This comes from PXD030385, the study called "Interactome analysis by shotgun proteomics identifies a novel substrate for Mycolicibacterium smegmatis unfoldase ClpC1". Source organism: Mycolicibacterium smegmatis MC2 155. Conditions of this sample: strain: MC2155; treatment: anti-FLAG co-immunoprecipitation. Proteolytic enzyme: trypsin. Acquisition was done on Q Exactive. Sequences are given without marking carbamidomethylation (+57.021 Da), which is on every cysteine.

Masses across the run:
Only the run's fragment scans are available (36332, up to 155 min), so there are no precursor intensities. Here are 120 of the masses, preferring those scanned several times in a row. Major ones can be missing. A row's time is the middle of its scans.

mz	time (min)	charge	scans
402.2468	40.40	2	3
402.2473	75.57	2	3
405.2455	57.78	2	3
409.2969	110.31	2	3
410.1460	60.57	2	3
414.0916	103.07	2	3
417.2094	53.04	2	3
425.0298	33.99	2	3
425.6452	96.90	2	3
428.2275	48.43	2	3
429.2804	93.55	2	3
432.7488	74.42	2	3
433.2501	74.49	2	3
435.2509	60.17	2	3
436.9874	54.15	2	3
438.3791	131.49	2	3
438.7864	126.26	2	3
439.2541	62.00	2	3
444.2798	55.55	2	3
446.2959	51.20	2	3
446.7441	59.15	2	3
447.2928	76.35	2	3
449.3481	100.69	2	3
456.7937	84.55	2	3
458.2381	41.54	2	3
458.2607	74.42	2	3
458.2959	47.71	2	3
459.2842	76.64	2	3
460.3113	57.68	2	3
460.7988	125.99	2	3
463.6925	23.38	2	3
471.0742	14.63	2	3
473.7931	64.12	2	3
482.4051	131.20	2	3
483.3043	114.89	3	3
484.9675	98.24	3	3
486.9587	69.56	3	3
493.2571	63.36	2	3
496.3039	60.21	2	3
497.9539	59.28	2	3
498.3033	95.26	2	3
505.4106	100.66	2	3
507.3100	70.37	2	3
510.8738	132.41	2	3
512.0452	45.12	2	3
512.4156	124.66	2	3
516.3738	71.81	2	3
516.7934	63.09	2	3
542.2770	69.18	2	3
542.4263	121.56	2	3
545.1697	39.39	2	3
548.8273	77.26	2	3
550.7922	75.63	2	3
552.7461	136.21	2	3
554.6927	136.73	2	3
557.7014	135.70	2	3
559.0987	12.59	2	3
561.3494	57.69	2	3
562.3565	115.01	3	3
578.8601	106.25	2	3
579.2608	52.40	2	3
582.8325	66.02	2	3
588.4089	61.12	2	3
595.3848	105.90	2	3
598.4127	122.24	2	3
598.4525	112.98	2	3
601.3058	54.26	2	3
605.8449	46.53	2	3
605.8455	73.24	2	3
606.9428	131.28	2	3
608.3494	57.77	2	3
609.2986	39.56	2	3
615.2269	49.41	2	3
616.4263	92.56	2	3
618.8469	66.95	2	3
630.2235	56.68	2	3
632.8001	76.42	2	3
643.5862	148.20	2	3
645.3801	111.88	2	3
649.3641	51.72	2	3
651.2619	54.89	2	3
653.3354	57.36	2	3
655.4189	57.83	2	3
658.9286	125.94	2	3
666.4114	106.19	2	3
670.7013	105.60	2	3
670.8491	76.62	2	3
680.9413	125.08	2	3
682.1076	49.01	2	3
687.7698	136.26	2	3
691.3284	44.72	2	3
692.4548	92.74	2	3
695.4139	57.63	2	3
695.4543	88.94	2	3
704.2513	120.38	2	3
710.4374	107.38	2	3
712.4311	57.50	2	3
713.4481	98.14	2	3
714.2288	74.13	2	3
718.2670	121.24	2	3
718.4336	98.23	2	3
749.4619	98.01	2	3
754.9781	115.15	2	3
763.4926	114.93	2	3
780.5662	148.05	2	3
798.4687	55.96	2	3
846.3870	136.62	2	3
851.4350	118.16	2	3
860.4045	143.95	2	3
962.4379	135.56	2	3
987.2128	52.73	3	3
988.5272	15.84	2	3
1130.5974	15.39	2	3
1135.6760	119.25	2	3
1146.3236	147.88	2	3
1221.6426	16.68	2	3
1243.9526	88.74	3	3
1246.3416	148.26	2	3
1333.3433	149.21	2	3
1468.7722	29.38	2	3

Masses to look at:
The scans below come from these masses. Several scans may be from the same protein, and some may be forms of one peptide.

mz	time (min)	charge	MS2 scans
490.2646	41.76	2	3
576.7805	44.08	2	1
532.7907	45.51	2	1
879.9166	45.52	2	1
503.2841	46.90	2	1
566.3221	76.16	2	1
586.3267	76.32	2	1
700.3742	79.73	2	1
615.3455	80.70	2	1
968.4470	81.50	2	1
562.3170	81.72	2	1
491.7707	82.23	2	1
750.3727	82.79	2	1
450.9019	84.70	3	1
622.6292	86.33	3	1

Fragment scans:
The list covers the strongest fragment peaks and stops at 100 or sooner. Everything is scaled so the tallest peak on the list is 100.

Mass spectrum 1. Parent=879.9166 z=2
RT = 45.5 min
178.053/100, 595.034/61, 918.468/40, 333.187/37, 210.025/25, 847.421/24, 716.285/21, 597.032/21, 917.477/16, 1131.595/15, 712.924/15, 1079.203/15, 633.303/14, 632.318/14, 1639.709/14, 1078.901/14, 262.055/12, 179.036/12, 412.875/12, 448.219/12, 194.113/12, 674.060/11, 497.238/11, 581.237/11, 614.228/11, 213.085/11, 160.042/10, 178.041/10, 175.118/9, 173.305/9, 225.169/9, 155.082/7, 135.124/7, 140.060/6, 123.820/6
What each peak is: y1 175.118, y3 333.187, y4 448.219, y6 633.303, y8 847.421, y9 918.468, y11 1131.595
Best hit: ANDPTENVATIANN[Deamidated]GTR
Reliability: 90%
From: Esterase (MSMEI_6230, I7GFQ8)

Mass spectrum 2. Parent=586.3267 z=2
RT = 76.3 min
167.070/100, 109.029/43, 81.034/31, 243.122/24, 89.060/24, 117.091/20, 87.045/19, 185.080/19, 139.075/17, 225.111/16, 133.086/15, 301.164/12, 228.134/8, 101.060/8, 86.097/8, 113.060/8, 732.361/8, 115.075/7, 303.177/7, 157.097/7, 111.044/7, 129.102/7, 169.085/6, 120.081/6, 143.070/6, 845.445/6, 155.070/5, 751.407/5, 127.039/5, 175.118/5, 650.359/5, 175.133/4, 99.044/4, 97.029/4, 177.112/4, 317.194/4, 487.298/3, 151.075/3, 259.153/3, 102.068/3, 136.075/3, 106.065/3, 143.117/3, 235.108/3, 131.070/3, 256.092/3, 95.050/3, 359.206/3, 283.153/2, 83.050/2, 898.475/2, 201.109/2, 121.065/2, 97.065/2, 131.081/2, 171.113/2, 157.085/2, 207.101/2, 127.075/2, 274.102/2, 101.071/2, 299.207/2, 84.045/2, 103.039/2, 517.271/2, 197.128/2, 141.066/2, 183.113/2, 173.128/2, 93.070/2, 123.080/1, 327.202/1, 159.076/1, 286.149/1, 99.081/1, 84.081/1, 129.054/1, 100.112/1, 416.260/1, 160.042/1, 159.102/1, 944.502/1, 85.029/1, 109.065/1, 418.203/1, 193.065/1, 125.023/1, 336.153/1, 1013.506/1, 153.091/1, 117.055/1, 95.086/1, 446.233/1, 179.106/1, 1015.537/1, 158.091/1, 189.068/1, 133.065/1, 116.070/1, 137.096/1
What each peak is: Q-17 immonium 84.045, L/I immonium 86.097, Q immonium 101.071, a2 129.102, b2 157.097, y1-17 158.091, y1 175.118, b3 228.134, y3-17 286.149, a4 299.207, y3 303.177, b4 327.202, y4 418.203, y5 517.271, y7 732.361, y8 845.445
Best hit: GVAVLSQVDGAR
Reliability: 90%
From: F420H(2)-dependent biliverdin reductase (MSMEI_3790, I7FNG8)

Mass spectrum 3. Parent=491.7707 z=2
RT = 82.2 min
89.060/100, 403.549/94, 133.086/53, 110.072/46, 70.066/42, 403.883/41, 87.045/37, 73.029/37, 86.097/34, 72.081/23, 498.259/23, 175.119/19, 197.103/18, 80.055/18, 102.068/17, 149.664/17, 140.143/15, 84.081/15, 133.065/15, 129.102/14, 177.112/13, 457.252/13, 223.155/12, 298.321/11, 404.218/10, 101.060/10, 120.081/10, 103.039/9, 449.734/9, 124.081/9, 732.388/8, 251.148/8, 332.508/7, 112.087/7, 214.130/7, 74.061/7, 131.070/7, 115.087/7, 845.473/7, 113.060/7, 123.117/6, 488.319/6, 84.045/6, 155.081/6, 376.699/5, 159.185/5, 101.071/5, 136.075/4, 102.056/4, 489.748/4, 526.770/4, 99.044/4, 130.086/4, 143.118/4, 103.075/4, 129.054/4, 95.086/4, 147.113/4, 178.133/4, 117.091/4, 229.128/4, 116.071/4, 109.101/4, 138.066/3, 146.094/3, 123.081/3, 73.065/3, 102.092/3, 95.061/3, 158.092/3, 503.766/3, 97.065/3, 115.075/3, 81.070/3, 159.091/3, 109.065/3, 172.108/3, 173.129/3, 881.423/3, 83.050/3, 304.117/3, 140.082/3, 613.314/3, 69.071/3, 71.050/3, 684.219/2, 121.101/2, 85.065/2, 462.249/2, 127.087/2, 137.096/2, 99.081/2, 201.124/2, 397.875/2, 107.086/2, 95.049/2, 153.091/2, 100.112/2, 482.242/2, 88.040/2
What each peak is: V immonium 72.081, T immonium 74.061, E-18 immonium 84.045, L/I immonium 86.097, D immonium 88.040, E immonium 102.056, H immonium 110.072, R-17 immonium 112.087, y1-17 158.092, y1 175.119, a2 223.155, b2 251.148, y4 488.319, y6 732.388, y7 845.473
Best hit: HLEDVLTR
Reliability: 95%
From: Glycerol-3-phosphate dehydrogenase (MSMEG_6761, A0R730)

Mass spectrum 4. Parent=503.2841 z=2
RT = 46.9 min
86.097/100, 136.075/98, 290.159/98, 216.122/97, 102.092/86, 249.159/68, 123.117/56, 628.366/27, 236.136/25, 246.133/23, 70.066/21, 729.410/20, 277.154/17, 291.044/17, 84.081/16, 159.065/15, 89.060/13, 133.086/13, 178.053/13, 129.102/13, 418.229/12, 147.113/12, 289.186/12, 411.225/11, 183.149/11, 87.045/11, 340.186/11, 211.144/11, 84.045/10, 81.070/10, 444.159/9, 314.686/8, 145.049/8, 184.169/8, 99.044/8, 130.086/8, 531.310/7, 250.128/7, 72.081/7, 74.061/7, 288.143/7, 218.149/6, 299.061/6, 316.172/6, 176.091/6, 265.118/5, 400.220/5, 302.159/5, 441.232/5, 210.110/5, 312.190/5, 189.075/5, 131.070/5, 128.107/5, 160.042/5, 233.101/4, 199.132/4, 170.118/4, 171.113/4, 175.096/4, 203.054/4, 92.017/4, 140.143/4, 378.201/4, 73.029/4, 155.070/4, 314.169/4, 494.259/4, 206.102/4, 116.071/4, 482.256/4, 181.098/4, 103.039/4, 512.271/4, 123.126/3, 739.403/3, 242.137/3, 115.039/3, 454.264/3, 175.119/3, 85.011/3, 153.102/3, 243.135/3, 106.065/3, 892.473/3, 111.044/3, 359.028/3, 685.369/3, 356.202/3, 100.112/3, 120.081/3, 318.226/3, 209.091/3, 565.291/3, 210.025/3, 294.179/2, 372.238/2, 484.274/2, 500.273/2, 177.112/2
What each peak is: P immonium 70.066, T immonium 74.061, E-18 immonium 84.045, K-17 immonium 84.081, L/I immonium 86.097, y1-18 129.102, y1-17 130.086, Y immonium 136.075, y1 147.113, y2 218.149, a2 249.159, b2 277.154, y3 289.186, int TPL-18 294.179, int TPL 312.190, int LEA 314.169, y6^2 314.686, int PLE 340.186, y7-18^2 356.202, b3 378.201, y4-18 400.220, int PLEA 411.225, y4 418.229, int TPLE 441.232, int PLEAA 482.256, y5 531.310, y6 628.366, y7 729.410, y8 892.473
Best hit: LYTPLEAAK
Reliability: 99%
From: Large ribosomal subunit protein uL1 (rplA, A0QS46)

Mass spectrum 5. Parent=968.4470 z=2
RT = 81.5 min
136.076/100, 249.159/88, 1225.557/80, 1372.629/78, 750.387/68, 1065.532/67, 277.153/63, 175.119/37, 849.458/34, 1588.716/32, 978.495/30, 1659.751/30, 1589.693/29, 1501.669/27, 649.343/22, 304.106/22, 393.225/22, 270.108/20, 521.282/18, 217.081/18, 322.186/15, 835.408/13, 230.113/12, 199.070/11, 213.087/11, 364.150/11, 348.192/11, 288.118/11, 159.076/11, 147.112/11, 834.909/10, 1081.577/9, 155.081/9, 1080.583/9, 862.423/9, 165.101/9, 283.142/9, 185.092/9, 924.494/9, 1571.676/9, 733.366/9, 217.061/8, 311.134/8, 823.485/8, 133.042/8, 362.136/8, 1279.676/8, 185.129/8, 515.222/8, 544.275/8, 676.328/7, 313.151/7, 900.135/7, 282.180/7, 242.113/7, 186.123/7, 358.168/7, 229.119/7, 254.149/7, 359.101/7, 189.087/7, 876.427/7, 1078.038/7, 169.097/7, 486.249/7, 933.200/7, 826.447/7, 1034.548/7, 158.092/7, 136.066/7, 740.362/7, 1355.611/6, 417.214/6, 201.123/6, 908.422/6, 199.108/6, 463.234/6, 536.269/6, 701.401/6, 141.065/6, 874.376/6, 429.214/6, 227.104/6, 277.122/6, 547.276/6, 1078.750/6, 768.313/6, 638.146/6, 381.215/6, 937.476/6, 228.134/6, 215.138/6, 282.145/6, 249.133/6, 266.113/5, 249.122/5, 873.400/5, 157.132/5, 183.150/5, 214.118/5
What each peak is: C(cam) immonium 133.042, Y immonium 136.076, int AS-18 141.065, int LA-28 157.132, y1-17 158.092, int AS 159.076, y1 175.119, int LA 185.129, int SE-28 189.087, int SE-18 199.070, int VT 201.123, int SE 217.081, int EV 229.119, int TQ 230.113, a2 249.159, int ASE-18 270.108, b2 277.153, int ASE 288.118, y2 322.186, b3 348.192, int SEF 364.150, y3 393.225, b4-18 417.214, y4 521.282, y5 649.343, y6-17 733.366, y6 750.387, y7 849.458, y8 978.495, y9 1065.532, y10 1225.557, y11-17 1355.611, y11 1372.629, y12 1501.669, y13-17 1571.676, y13 1588.716, y14 1659.751
Best hit: YLASEFCSEVTQQAFR
Reliability: 99%
From: Acyl-CoA dehydrogenase (MSMEI_2156, I7G5Z0)

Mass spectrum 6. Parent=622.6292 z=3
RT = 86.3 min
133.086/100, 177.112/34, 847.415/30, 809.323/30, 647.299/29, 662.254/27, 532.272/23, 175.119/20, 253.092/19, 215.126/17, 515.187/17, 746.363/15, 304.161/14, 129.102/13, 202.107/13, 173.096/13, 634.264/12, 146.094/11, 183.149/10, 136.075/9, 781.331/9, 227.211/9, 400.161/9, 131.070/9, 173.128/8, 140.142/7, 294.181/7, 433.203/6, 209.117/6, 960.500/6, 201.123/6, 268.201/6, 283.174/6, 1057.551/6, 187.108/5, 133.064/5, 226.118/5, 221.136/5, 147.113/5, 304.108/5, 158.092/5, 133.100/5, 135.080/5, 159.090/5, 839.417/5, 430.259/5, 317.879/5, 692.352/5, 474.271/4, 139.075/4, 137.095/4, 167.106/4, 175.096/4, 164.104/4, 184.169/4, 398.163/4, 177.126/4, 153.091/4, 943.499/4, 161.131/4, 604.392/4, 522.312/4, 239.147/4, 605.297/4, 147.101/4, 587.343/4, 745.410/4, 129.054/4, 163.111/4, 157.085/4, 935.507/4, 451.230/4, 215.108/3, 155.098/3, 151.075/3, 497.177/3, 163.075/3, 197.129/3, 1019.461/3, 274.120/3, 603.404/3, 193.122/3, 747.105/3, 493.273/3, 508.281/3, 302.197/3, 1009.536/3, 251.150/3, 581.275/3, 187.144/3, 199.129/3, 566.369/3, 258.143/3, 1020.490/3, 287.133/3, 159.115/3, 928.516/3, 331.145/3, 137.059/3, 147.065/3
What each peak is: y1-17 158.092, y1 175.119, b2 253.092, y2-17 287.133, y2 304.161, b3 400.161, y3 433.203, b4-18 497.177, b4 515.187, y4 532.272, a5 634.264, y5 647.299, b5 662.254, y6 746.363, a6 781.331, b6 809.323, y7 847.415, y8 960.500, b8 1019.461, y9 1057.551
Best hit: DHFDFFPLTVDVEER
Reliability: 99%
From: Polyribonucleotide nucleotidyltransferase (pnp, A0QVQ5)

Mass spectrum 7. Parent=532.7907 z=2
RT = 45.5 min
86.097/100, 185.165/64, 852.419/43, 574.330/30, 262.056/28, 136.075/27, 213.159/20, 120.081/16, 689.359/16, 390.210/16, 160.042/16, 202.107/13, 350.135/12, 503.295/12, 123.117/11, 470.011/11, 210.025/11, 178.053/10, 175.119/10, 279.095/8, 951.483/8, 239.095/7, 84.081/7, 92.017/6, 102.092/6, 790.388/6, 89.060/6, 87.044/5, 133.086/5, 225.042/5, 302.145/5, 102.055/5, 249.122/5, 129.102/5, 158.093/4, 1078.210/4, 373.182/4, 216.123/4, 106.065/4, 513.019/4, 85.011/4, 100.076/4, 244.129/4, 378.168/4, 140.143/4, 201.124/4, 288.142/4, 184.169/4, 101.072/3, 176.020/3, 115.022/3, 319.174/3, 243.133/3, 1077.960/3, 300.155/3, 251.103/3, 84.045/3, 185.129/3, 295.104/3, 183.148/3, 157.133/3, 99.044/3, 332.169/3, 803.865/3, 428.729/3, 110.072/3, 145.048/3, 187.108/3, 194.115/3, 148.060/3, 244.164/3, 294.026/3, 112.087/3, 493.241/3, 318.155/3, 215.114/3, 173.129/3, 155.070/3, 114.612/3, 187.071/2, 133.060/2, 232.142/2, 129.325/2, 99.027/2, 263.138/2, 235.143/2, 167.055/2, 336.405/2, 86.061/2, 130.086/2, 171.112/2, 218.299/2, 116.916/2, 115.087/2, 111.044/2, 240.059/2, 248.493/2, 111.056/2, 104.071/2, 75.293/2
What each peak is: L/I immonium 86.097, R-17 immonium 112.087, Y immonium 136.075, int AI-28 157.133, y1-17 158.093, y1 175.119, int AI 185.129, a2 185.165, int DA 187.071, b2 213.159, y2-17 215.114, y2 232.142, int VY-28 235.143, int YD-28 251.103, int VY 263.138, int YD 279.095, int DAI 300.155, y3-17 302.145, y3 319.174, int YDA 350.135, y4-17 373.182, int VYD 378.168, y4 390.210, y5 503.295, y6 574.330, y7 689.359, y8 852.419, y9 951.483
Best hit: IVYDAIASGR
Reliability: 99%
From: Transcriptional regulator, GntR family protein (MSMEG_4042, A0QZJ0)

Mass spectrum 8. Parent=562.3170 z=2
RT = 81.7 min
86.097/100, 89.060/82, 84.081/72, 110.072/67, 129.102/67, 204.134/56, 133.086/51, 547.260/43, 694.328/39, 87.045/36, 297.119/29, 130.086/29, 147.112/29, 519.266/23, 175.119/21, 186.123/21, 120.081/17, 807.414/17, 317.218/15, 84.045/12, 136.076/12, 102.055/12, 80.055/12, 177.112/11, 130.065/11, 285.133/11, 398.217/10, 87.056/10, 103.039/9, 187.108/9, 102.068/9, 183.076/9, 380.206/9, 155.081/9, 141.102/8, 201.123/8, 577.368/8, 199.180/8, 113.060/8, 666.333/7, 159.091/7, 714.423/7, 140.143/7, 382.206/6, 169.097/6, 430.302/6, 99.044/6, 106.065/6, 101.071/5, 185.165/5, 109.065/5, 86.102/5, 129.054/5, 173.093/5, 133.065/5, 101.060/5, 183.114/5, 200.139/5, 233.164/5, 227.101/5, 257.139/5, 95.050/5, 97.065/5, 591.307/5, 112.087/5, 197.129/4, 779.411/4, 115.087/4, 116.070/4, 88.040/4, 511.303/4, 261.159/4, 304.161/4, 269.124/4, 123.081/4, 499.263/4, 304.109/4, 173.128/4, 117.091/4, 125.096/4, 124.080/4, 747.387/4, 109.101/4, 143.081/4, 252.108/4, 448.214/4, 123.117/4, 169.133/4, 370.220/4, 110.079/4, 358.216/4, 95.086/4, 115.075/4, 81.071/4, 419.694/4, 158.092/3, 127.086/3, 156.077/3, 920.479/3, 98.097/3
What each peak is: a1 84.045, K-17 immonium 84.081, L/I immonium 86.097, N immonium 87.056, Q immonium 101.071, H immonium 110.072, F immonium 120.081, y1-18 129.102, y1-17 130.086, y1 147.112, a2 155.081, b2 183.076, y2-18 186.123, y2-17 187.108, y2 204.134, a3 269.124, b3 297.119, y3 317.218, int LHF 398.217, y4 430.302, int LHFI 511.303, a5 519.266, b5 547.260, y5 577.368, a6 666.333, b6 694.328, y6 714.423, b7 807.414
Best hit: [Gln->pyro-Glu]-QANLHFIIGK
Reliability: 99%
From: Large ribosomal subunit protein uL1 (rplA, A0QS46)

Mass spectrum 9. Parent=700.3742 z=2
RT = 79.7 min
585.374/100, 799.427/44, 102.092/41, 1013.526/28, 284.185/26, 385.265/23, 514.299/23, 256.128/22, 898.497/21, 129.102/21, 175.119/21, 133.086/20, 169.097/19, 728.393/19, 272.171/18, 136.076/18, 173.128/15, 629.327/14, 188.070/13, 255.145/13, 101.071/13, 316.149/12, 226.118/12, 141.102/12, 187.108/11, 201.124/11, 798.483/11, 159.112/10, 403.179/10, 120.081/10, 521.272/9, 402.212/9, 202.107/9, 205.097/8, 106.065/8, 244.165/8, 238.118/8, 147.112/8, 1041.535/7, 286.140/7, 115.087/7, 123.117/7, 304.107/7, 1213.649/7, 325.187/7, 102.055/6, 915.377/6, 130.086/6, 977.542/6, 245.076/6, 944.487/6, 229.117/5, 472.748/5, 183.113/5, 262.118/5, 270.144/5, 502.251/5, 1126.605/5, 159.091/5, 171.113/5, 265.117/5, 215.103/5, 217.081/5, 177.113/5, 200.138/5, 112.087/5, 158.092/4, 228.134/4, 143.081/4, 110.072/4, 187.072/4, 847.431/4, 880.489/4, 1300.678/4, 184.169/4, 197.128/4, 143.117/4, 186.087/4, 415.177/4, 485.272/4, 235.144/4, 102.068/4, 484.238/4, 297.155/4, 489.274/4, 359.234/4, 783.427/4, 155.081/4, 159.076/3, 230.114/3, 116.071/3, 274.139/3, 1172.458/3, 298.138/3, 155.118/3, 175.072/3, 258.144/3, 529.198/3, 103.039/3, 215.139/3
What each peak is: E immonium 102.055, R-17 immonium 112.087, y1-17 158.092, a2 159.112, b2-18 169.097, y1 175.119, b2 187.108, y2-17 255.145, b3-18 256.128, y2 272.171, b3 274.139, int DVA 286.140, int SLD-18 298.138, int SLD 316.149, int SSLD 403.179, b5-18 484.238, b5 502.251, y4 514.299, y5 629.327, y6 728.393, y7 799.427, y8-18 880.489, y8 898.497, y9 1013.526, y10 1126.605, y11 1213.649, y12 1300.678
Best hit: VSSLDVAVDEIPR
Reliability: 99%
From: Exonuclease (MSMEI_1790, I7FYW2)

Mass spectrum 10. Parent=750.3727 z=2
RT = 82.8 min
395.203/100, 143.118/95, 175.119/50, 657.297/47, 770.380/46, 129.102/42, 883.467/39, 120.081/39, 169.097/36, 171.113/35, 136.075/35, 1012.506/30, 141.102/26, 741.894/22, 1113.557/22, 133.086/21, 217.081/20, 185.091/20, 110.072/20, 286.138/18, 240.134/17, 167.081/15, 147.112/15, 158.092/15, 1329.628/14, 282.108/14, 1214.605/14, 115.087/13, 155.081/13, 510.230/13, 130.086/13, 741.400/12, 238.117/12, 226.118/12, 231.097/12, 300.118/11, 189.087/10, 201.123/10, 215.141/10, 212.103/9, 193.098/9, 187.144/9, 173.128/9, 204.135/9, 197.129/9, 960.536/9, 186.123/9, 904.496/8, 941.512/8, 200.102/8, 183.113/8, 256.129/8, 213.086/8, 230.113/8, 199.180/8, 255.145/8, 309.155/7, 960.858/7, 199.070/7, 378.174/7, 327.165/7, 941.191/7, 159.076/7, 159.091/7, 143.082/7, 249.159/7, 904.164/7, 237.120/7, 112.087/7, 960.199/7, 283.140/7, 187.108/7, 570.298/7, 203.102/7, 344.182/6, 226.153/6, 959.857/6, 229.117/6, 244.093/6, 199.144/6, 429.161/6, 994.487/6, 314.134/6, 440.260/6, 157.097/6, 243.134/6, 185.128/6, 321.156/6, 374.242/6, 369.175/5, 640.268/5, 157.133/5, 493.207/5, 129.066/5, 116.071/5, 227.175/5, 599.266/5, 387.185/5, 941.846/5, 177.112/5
What each peak is: R-17 immonium 112.087, F immonium 120.081, Y immonium 136.075, a2 143.118, y1-17 158.092, b2 171.113, y1 175.119, int TT-18 185.091, int DT-28 189.087, int DT-18 199.070, int LI-28 199.180, int ID-28 201.123, int TT 203.102, int TE-18 213.086, int DT 217.081, int LI 227.175, int ID 229.117, int TE 231.097, int EL 243.134, b3 286.138, y2-17 321.156, int TEL 344.182, b4-18 369.175, int LIF 374.242, y3-17 378.174, b4 387.185, y3 395.203, y4-17 493.207, y4 510.230, b6-18 599.266, y5-17 640.268, y5 657.297, y6 770.380, y7 883.467, y8-18 994.487, y8 1012.506, y9 1113.557, y10 1214.605, y11 1329.628
Best hit: GIDTTELIFDGYR
Reliability: 99%
From: Acyl-CoA dehydrogenase (MSMEI_2156, I7G5Z0)

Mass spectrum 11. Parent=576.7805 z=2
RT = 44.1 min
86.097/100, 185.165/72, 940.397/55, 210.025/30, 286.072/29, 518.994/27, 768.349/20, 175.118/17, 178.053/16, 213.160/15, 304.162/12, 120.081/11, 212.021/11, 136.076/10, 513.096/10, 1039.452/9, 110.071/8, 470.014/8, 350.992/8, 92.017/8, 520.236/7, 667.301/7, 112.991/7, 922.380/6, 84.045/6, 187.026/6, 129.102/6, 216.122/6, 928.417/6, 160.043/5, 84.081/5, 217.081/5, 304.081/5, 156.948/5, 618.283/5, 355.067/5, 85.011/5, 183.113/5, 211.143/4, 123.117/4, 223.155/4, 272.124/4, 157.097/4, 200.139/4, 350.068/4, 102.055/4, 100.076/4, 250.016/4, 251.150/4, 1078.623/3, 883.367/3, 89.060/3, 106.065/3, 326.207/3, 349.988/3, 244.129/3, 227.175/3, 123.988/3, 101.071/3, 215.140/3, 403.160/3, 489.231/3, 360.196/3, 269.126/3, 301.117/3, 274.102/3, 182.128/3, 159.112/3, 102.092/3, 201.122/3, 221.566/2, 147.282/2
What each peak is: E-18 immonium 84.045, L/I immonium 86.097, E immonium 102.055, F immonium 120.081, int VG-28 129.102, int VG 157.097, y1 175.118, a2 185.165, b2 213.160, int DT 217.081, int VGD 272.124, int GDT 274.102, y2 304.162, y4 520.236, y5 667.301, y6 768.349, y7 883.367, y8-18 922.380, y8 940.397, y9 1039.452
Best hit: LVGDTFSEER
Reliability: 99%
From: Glutamate binding protein (MSMEG_2727, A0QVX3)

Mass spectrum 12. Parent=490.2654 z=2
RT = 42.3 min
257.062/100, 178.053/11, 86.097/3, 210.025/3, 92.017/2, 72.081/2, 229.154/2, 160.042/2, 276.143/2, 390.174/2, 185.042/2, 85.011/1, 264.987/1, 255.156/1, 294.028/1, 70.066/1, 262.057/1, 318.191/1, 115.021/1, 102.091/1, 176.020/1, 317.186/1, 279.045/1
What each peak is: V immonium 72.081, L/I immonium 86.097
Best hit: VALETYGAR
Reliability: 60%
Alternatives: something else, 40%
From: Transcriptional regulator, GntR family protein (MSMEG_4042, A0QZJ0), if the peptide is right

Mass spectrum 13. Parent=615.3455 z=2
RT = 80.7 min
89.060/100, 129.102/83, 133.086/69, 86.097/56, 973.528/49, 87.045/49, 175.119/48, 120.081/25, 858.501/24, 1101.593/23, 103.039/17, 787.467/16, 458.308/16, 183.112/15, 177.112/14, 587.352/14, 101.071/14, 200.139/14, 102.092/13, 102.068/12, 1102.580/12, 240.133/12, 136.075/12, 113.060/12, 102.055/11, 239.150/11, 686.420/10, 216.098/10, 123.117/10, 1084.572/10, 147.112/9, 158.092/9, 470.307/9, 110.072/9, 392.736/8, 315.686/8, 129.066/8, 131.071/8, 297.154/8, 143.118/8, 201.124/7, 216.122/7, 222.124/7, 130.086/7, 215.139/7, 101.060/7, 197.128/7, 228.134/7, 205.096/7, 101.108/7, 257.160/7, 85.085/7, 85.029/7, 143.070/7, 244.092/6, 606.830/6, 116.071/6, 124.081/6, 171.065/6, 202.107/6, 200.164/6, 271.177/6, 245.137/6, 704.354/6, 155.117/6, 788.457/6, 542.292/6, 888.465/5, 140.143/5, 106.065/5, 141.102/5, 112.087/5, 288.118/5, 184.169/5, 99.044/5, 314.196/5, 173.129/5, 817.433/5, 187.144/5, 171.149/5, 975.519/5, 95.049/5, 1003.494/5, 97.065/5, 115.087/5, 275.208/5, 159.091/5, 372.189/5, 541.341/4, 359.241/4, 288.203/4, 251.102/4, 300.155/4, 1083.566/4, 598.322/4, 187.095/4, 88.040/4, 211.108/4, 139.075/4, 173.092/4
What each peak is: L/I immonium 86.097, D immonium 88.040, Q immonium 101.071, a1 101.108, E immonium 102.055, R-17 immonium 112.087, y1-17 158.092, y1 175.119, b2-18 239.150, b2-17 240.133, b2 257.160, y2-17 271.177, int DAT 288.118, y2 288.203, int EVA 300.155, y3 359.241, b3 372.189, y4 458.308, y10-18^2 542.292, y5 587.352, prec-17^2 606.830, y6 686.420, y7 787.467, y8 858.501, y9 973.528, y10-18 1083.566, y10-17 1084.572, y10 1101.593
Best hit: KQDATVEVAIR
Reliability: 99%
From: Large ribosomal subunit protein uL1 (rplA, A0QS46)

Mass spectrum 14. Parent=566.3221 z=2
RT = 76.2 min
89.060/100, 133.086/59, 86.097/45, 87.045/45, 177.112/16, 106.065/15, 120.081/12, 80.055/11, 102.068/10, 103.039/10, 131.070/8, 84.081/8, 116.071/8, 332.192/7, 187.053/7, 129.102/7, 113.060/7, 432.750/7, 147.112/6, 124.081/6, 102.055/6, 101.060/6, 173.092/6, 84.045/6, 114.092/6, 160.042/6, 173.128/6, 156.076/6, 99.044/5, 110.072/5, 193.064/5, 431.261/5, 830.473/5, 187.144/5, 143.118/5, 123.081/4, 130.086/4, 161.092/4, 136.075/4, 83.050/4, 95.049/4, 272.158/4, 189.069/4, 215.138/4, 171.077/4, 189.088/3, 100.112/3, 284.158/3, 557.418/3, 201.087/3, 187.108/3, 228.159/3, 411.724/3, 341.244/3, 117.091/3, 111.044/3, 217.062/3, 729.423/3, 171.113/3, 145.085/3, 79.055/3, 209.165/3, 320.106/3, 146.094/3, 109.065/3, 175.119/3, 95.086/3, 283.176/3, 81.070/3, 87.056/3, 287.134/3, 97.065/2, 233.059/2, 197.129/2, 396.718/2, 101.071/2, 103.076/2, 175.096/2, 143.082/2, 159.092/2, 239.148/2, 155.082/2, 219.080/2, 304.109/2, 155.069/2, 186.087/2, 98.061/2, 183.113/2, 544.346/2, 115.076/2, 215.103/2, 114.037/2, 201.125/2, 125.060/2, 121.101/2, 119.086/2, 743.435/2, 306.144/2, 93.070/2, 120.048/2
What each peak is: Q-17 immonium 84.045, K-17 immonium 84.081, L/I immonium 86.097, N immonium 87.056, Q immonium 101.071, y1-18 129.102, y1-17 130.086, y1 147.112, a2 161.092, b2-18 171.077, b2 189.088, b3-18 284.158, y3 332.192, y4 431.261, y5 544.346, y7 729.423, y8 830.473
Best hit: STLTNALVGQK
Reliability: 90%
From: GTPase Era (era, A0R0S7)

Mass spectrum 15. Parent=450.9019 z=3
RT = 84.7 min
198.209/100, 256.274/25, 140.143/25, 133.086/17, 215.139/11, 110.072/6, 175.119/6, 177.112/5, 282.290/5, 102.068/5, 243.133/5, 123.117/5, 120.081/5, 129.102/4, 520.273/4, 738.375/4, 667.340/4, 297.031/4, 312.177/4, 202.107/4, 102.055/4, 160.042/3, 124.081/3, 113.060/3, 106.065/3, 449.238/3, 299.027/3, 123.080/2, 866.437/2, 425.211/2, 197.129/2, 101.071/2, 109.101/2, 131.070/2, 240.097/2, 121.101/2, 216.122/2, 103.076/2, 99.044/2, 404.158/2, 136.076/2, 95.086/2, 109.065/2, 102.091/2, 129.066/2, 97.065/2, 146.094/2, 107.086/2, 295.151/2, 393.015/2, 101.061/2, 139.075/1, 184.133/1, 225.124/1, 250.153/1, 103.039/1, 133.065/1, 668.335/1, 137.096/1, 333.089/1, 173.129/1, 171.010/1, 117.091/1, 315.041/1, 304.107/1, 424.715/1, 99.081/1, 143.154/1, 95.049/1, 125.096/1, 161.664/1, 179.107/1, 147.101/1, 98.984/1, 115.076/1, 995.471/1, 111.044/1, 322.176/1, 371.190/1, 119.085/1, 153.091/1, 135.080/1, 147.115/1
What each peak is: Q immonium 101.071, E immonium 102.055, H immonium 110.072, F immonium 120.081, y1 175.119, a2 215.139, y3^2 225.124, b2 243.133, y2-17 295.151, y2 312.177, y7-17^2 425.211, y3 449.238, y4 520.273, y5 667.340, y6 738.375, y7 866.437, y8 995.471
Best hit: LELEQAFAHHR
Reliability: 99%
From: Transcriptional regulator, GntR family protein (MSMEG_4042, A0QZJ0)

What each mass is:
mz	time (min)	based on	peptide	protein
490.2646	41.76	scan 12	VALETYGAR (uncertain)	Transcriptional regulator, GntR family protein (A0QZJ0), if the peptide is right
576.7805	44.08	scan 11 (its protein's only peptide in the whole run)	LVGDTFSEER	Glutamate binding protein (A0QVX3) (rests on one peptide)
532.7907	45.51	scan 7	IVYDAIASGR	Transcriptional regulator, GntR family protein (A0QZJ0)
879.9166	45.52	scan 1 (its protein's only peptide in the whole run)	ANDPTENVATIANN[Deamidated]GTR	Esterase (I7GFQ8) (rests on one peptide)
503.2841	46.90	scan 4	LYTPLEAAK	rplA
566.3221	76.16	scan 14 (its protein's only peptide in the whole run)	STLTNALVGQK	era (rests on one peptide)
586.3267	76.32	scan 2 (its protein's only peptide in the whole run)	GVAVLSQVDGAR	F420H(2)-dependent biliverdin reductase (I7FNG8) (rests on one peptide)
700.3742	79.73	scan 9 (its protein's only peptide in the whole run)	VSSLDVAVDEIPR	Exonuclease (I7FYW2) (rests on one peptide)
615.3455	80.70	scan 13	KQDATVEVAIR	rplA
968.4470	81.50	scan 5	YLASEFCSEVTQQAFR	Acyl-CoA dehydrogenase (I7G5Z0)
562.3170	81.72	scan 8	[Gln->pyro-Glu]-QANLHFIIGK	rplA
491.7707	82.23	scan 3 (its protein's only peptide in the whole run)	HLEDVLTR	Glycerol-3-phosphate dehydrogenase (A0R730) (rests on one peptide)
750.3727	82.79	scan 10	GIDTTELIFDGYR	Acyl-CoA dehydrogenase (I7G5Z0)
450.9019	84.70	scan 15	LELEQAFAHHR	Transcriptional regulator, GntR family protein (A0QZJ0)
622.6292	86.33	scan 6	DHFDFFPLTVDVEER	pnp

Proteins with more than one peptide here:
- Scans 4, 8 and 13: 3 peptides of Large ribosomal subunit protein uL1 (rplA, A0QS46). These scans cover residues 20-28, 37-47 and 168-177 of its 235 residues.
- Scans 5 and 10: 2 peptides of Acyl-CoA dehydrogenase (MSMEI_2156, I7G5Z0). These scans cover residues 219-231 and 335-350 of its 397 residues.
- Scans 7 and 15: 2 peptides of Transcriptional regulator, GntR family protein (MSMEG_4042, A0QZJ0). These scans cover residues 20-29 and 178-188 of its 252 residues. Scan 12 may belong here too.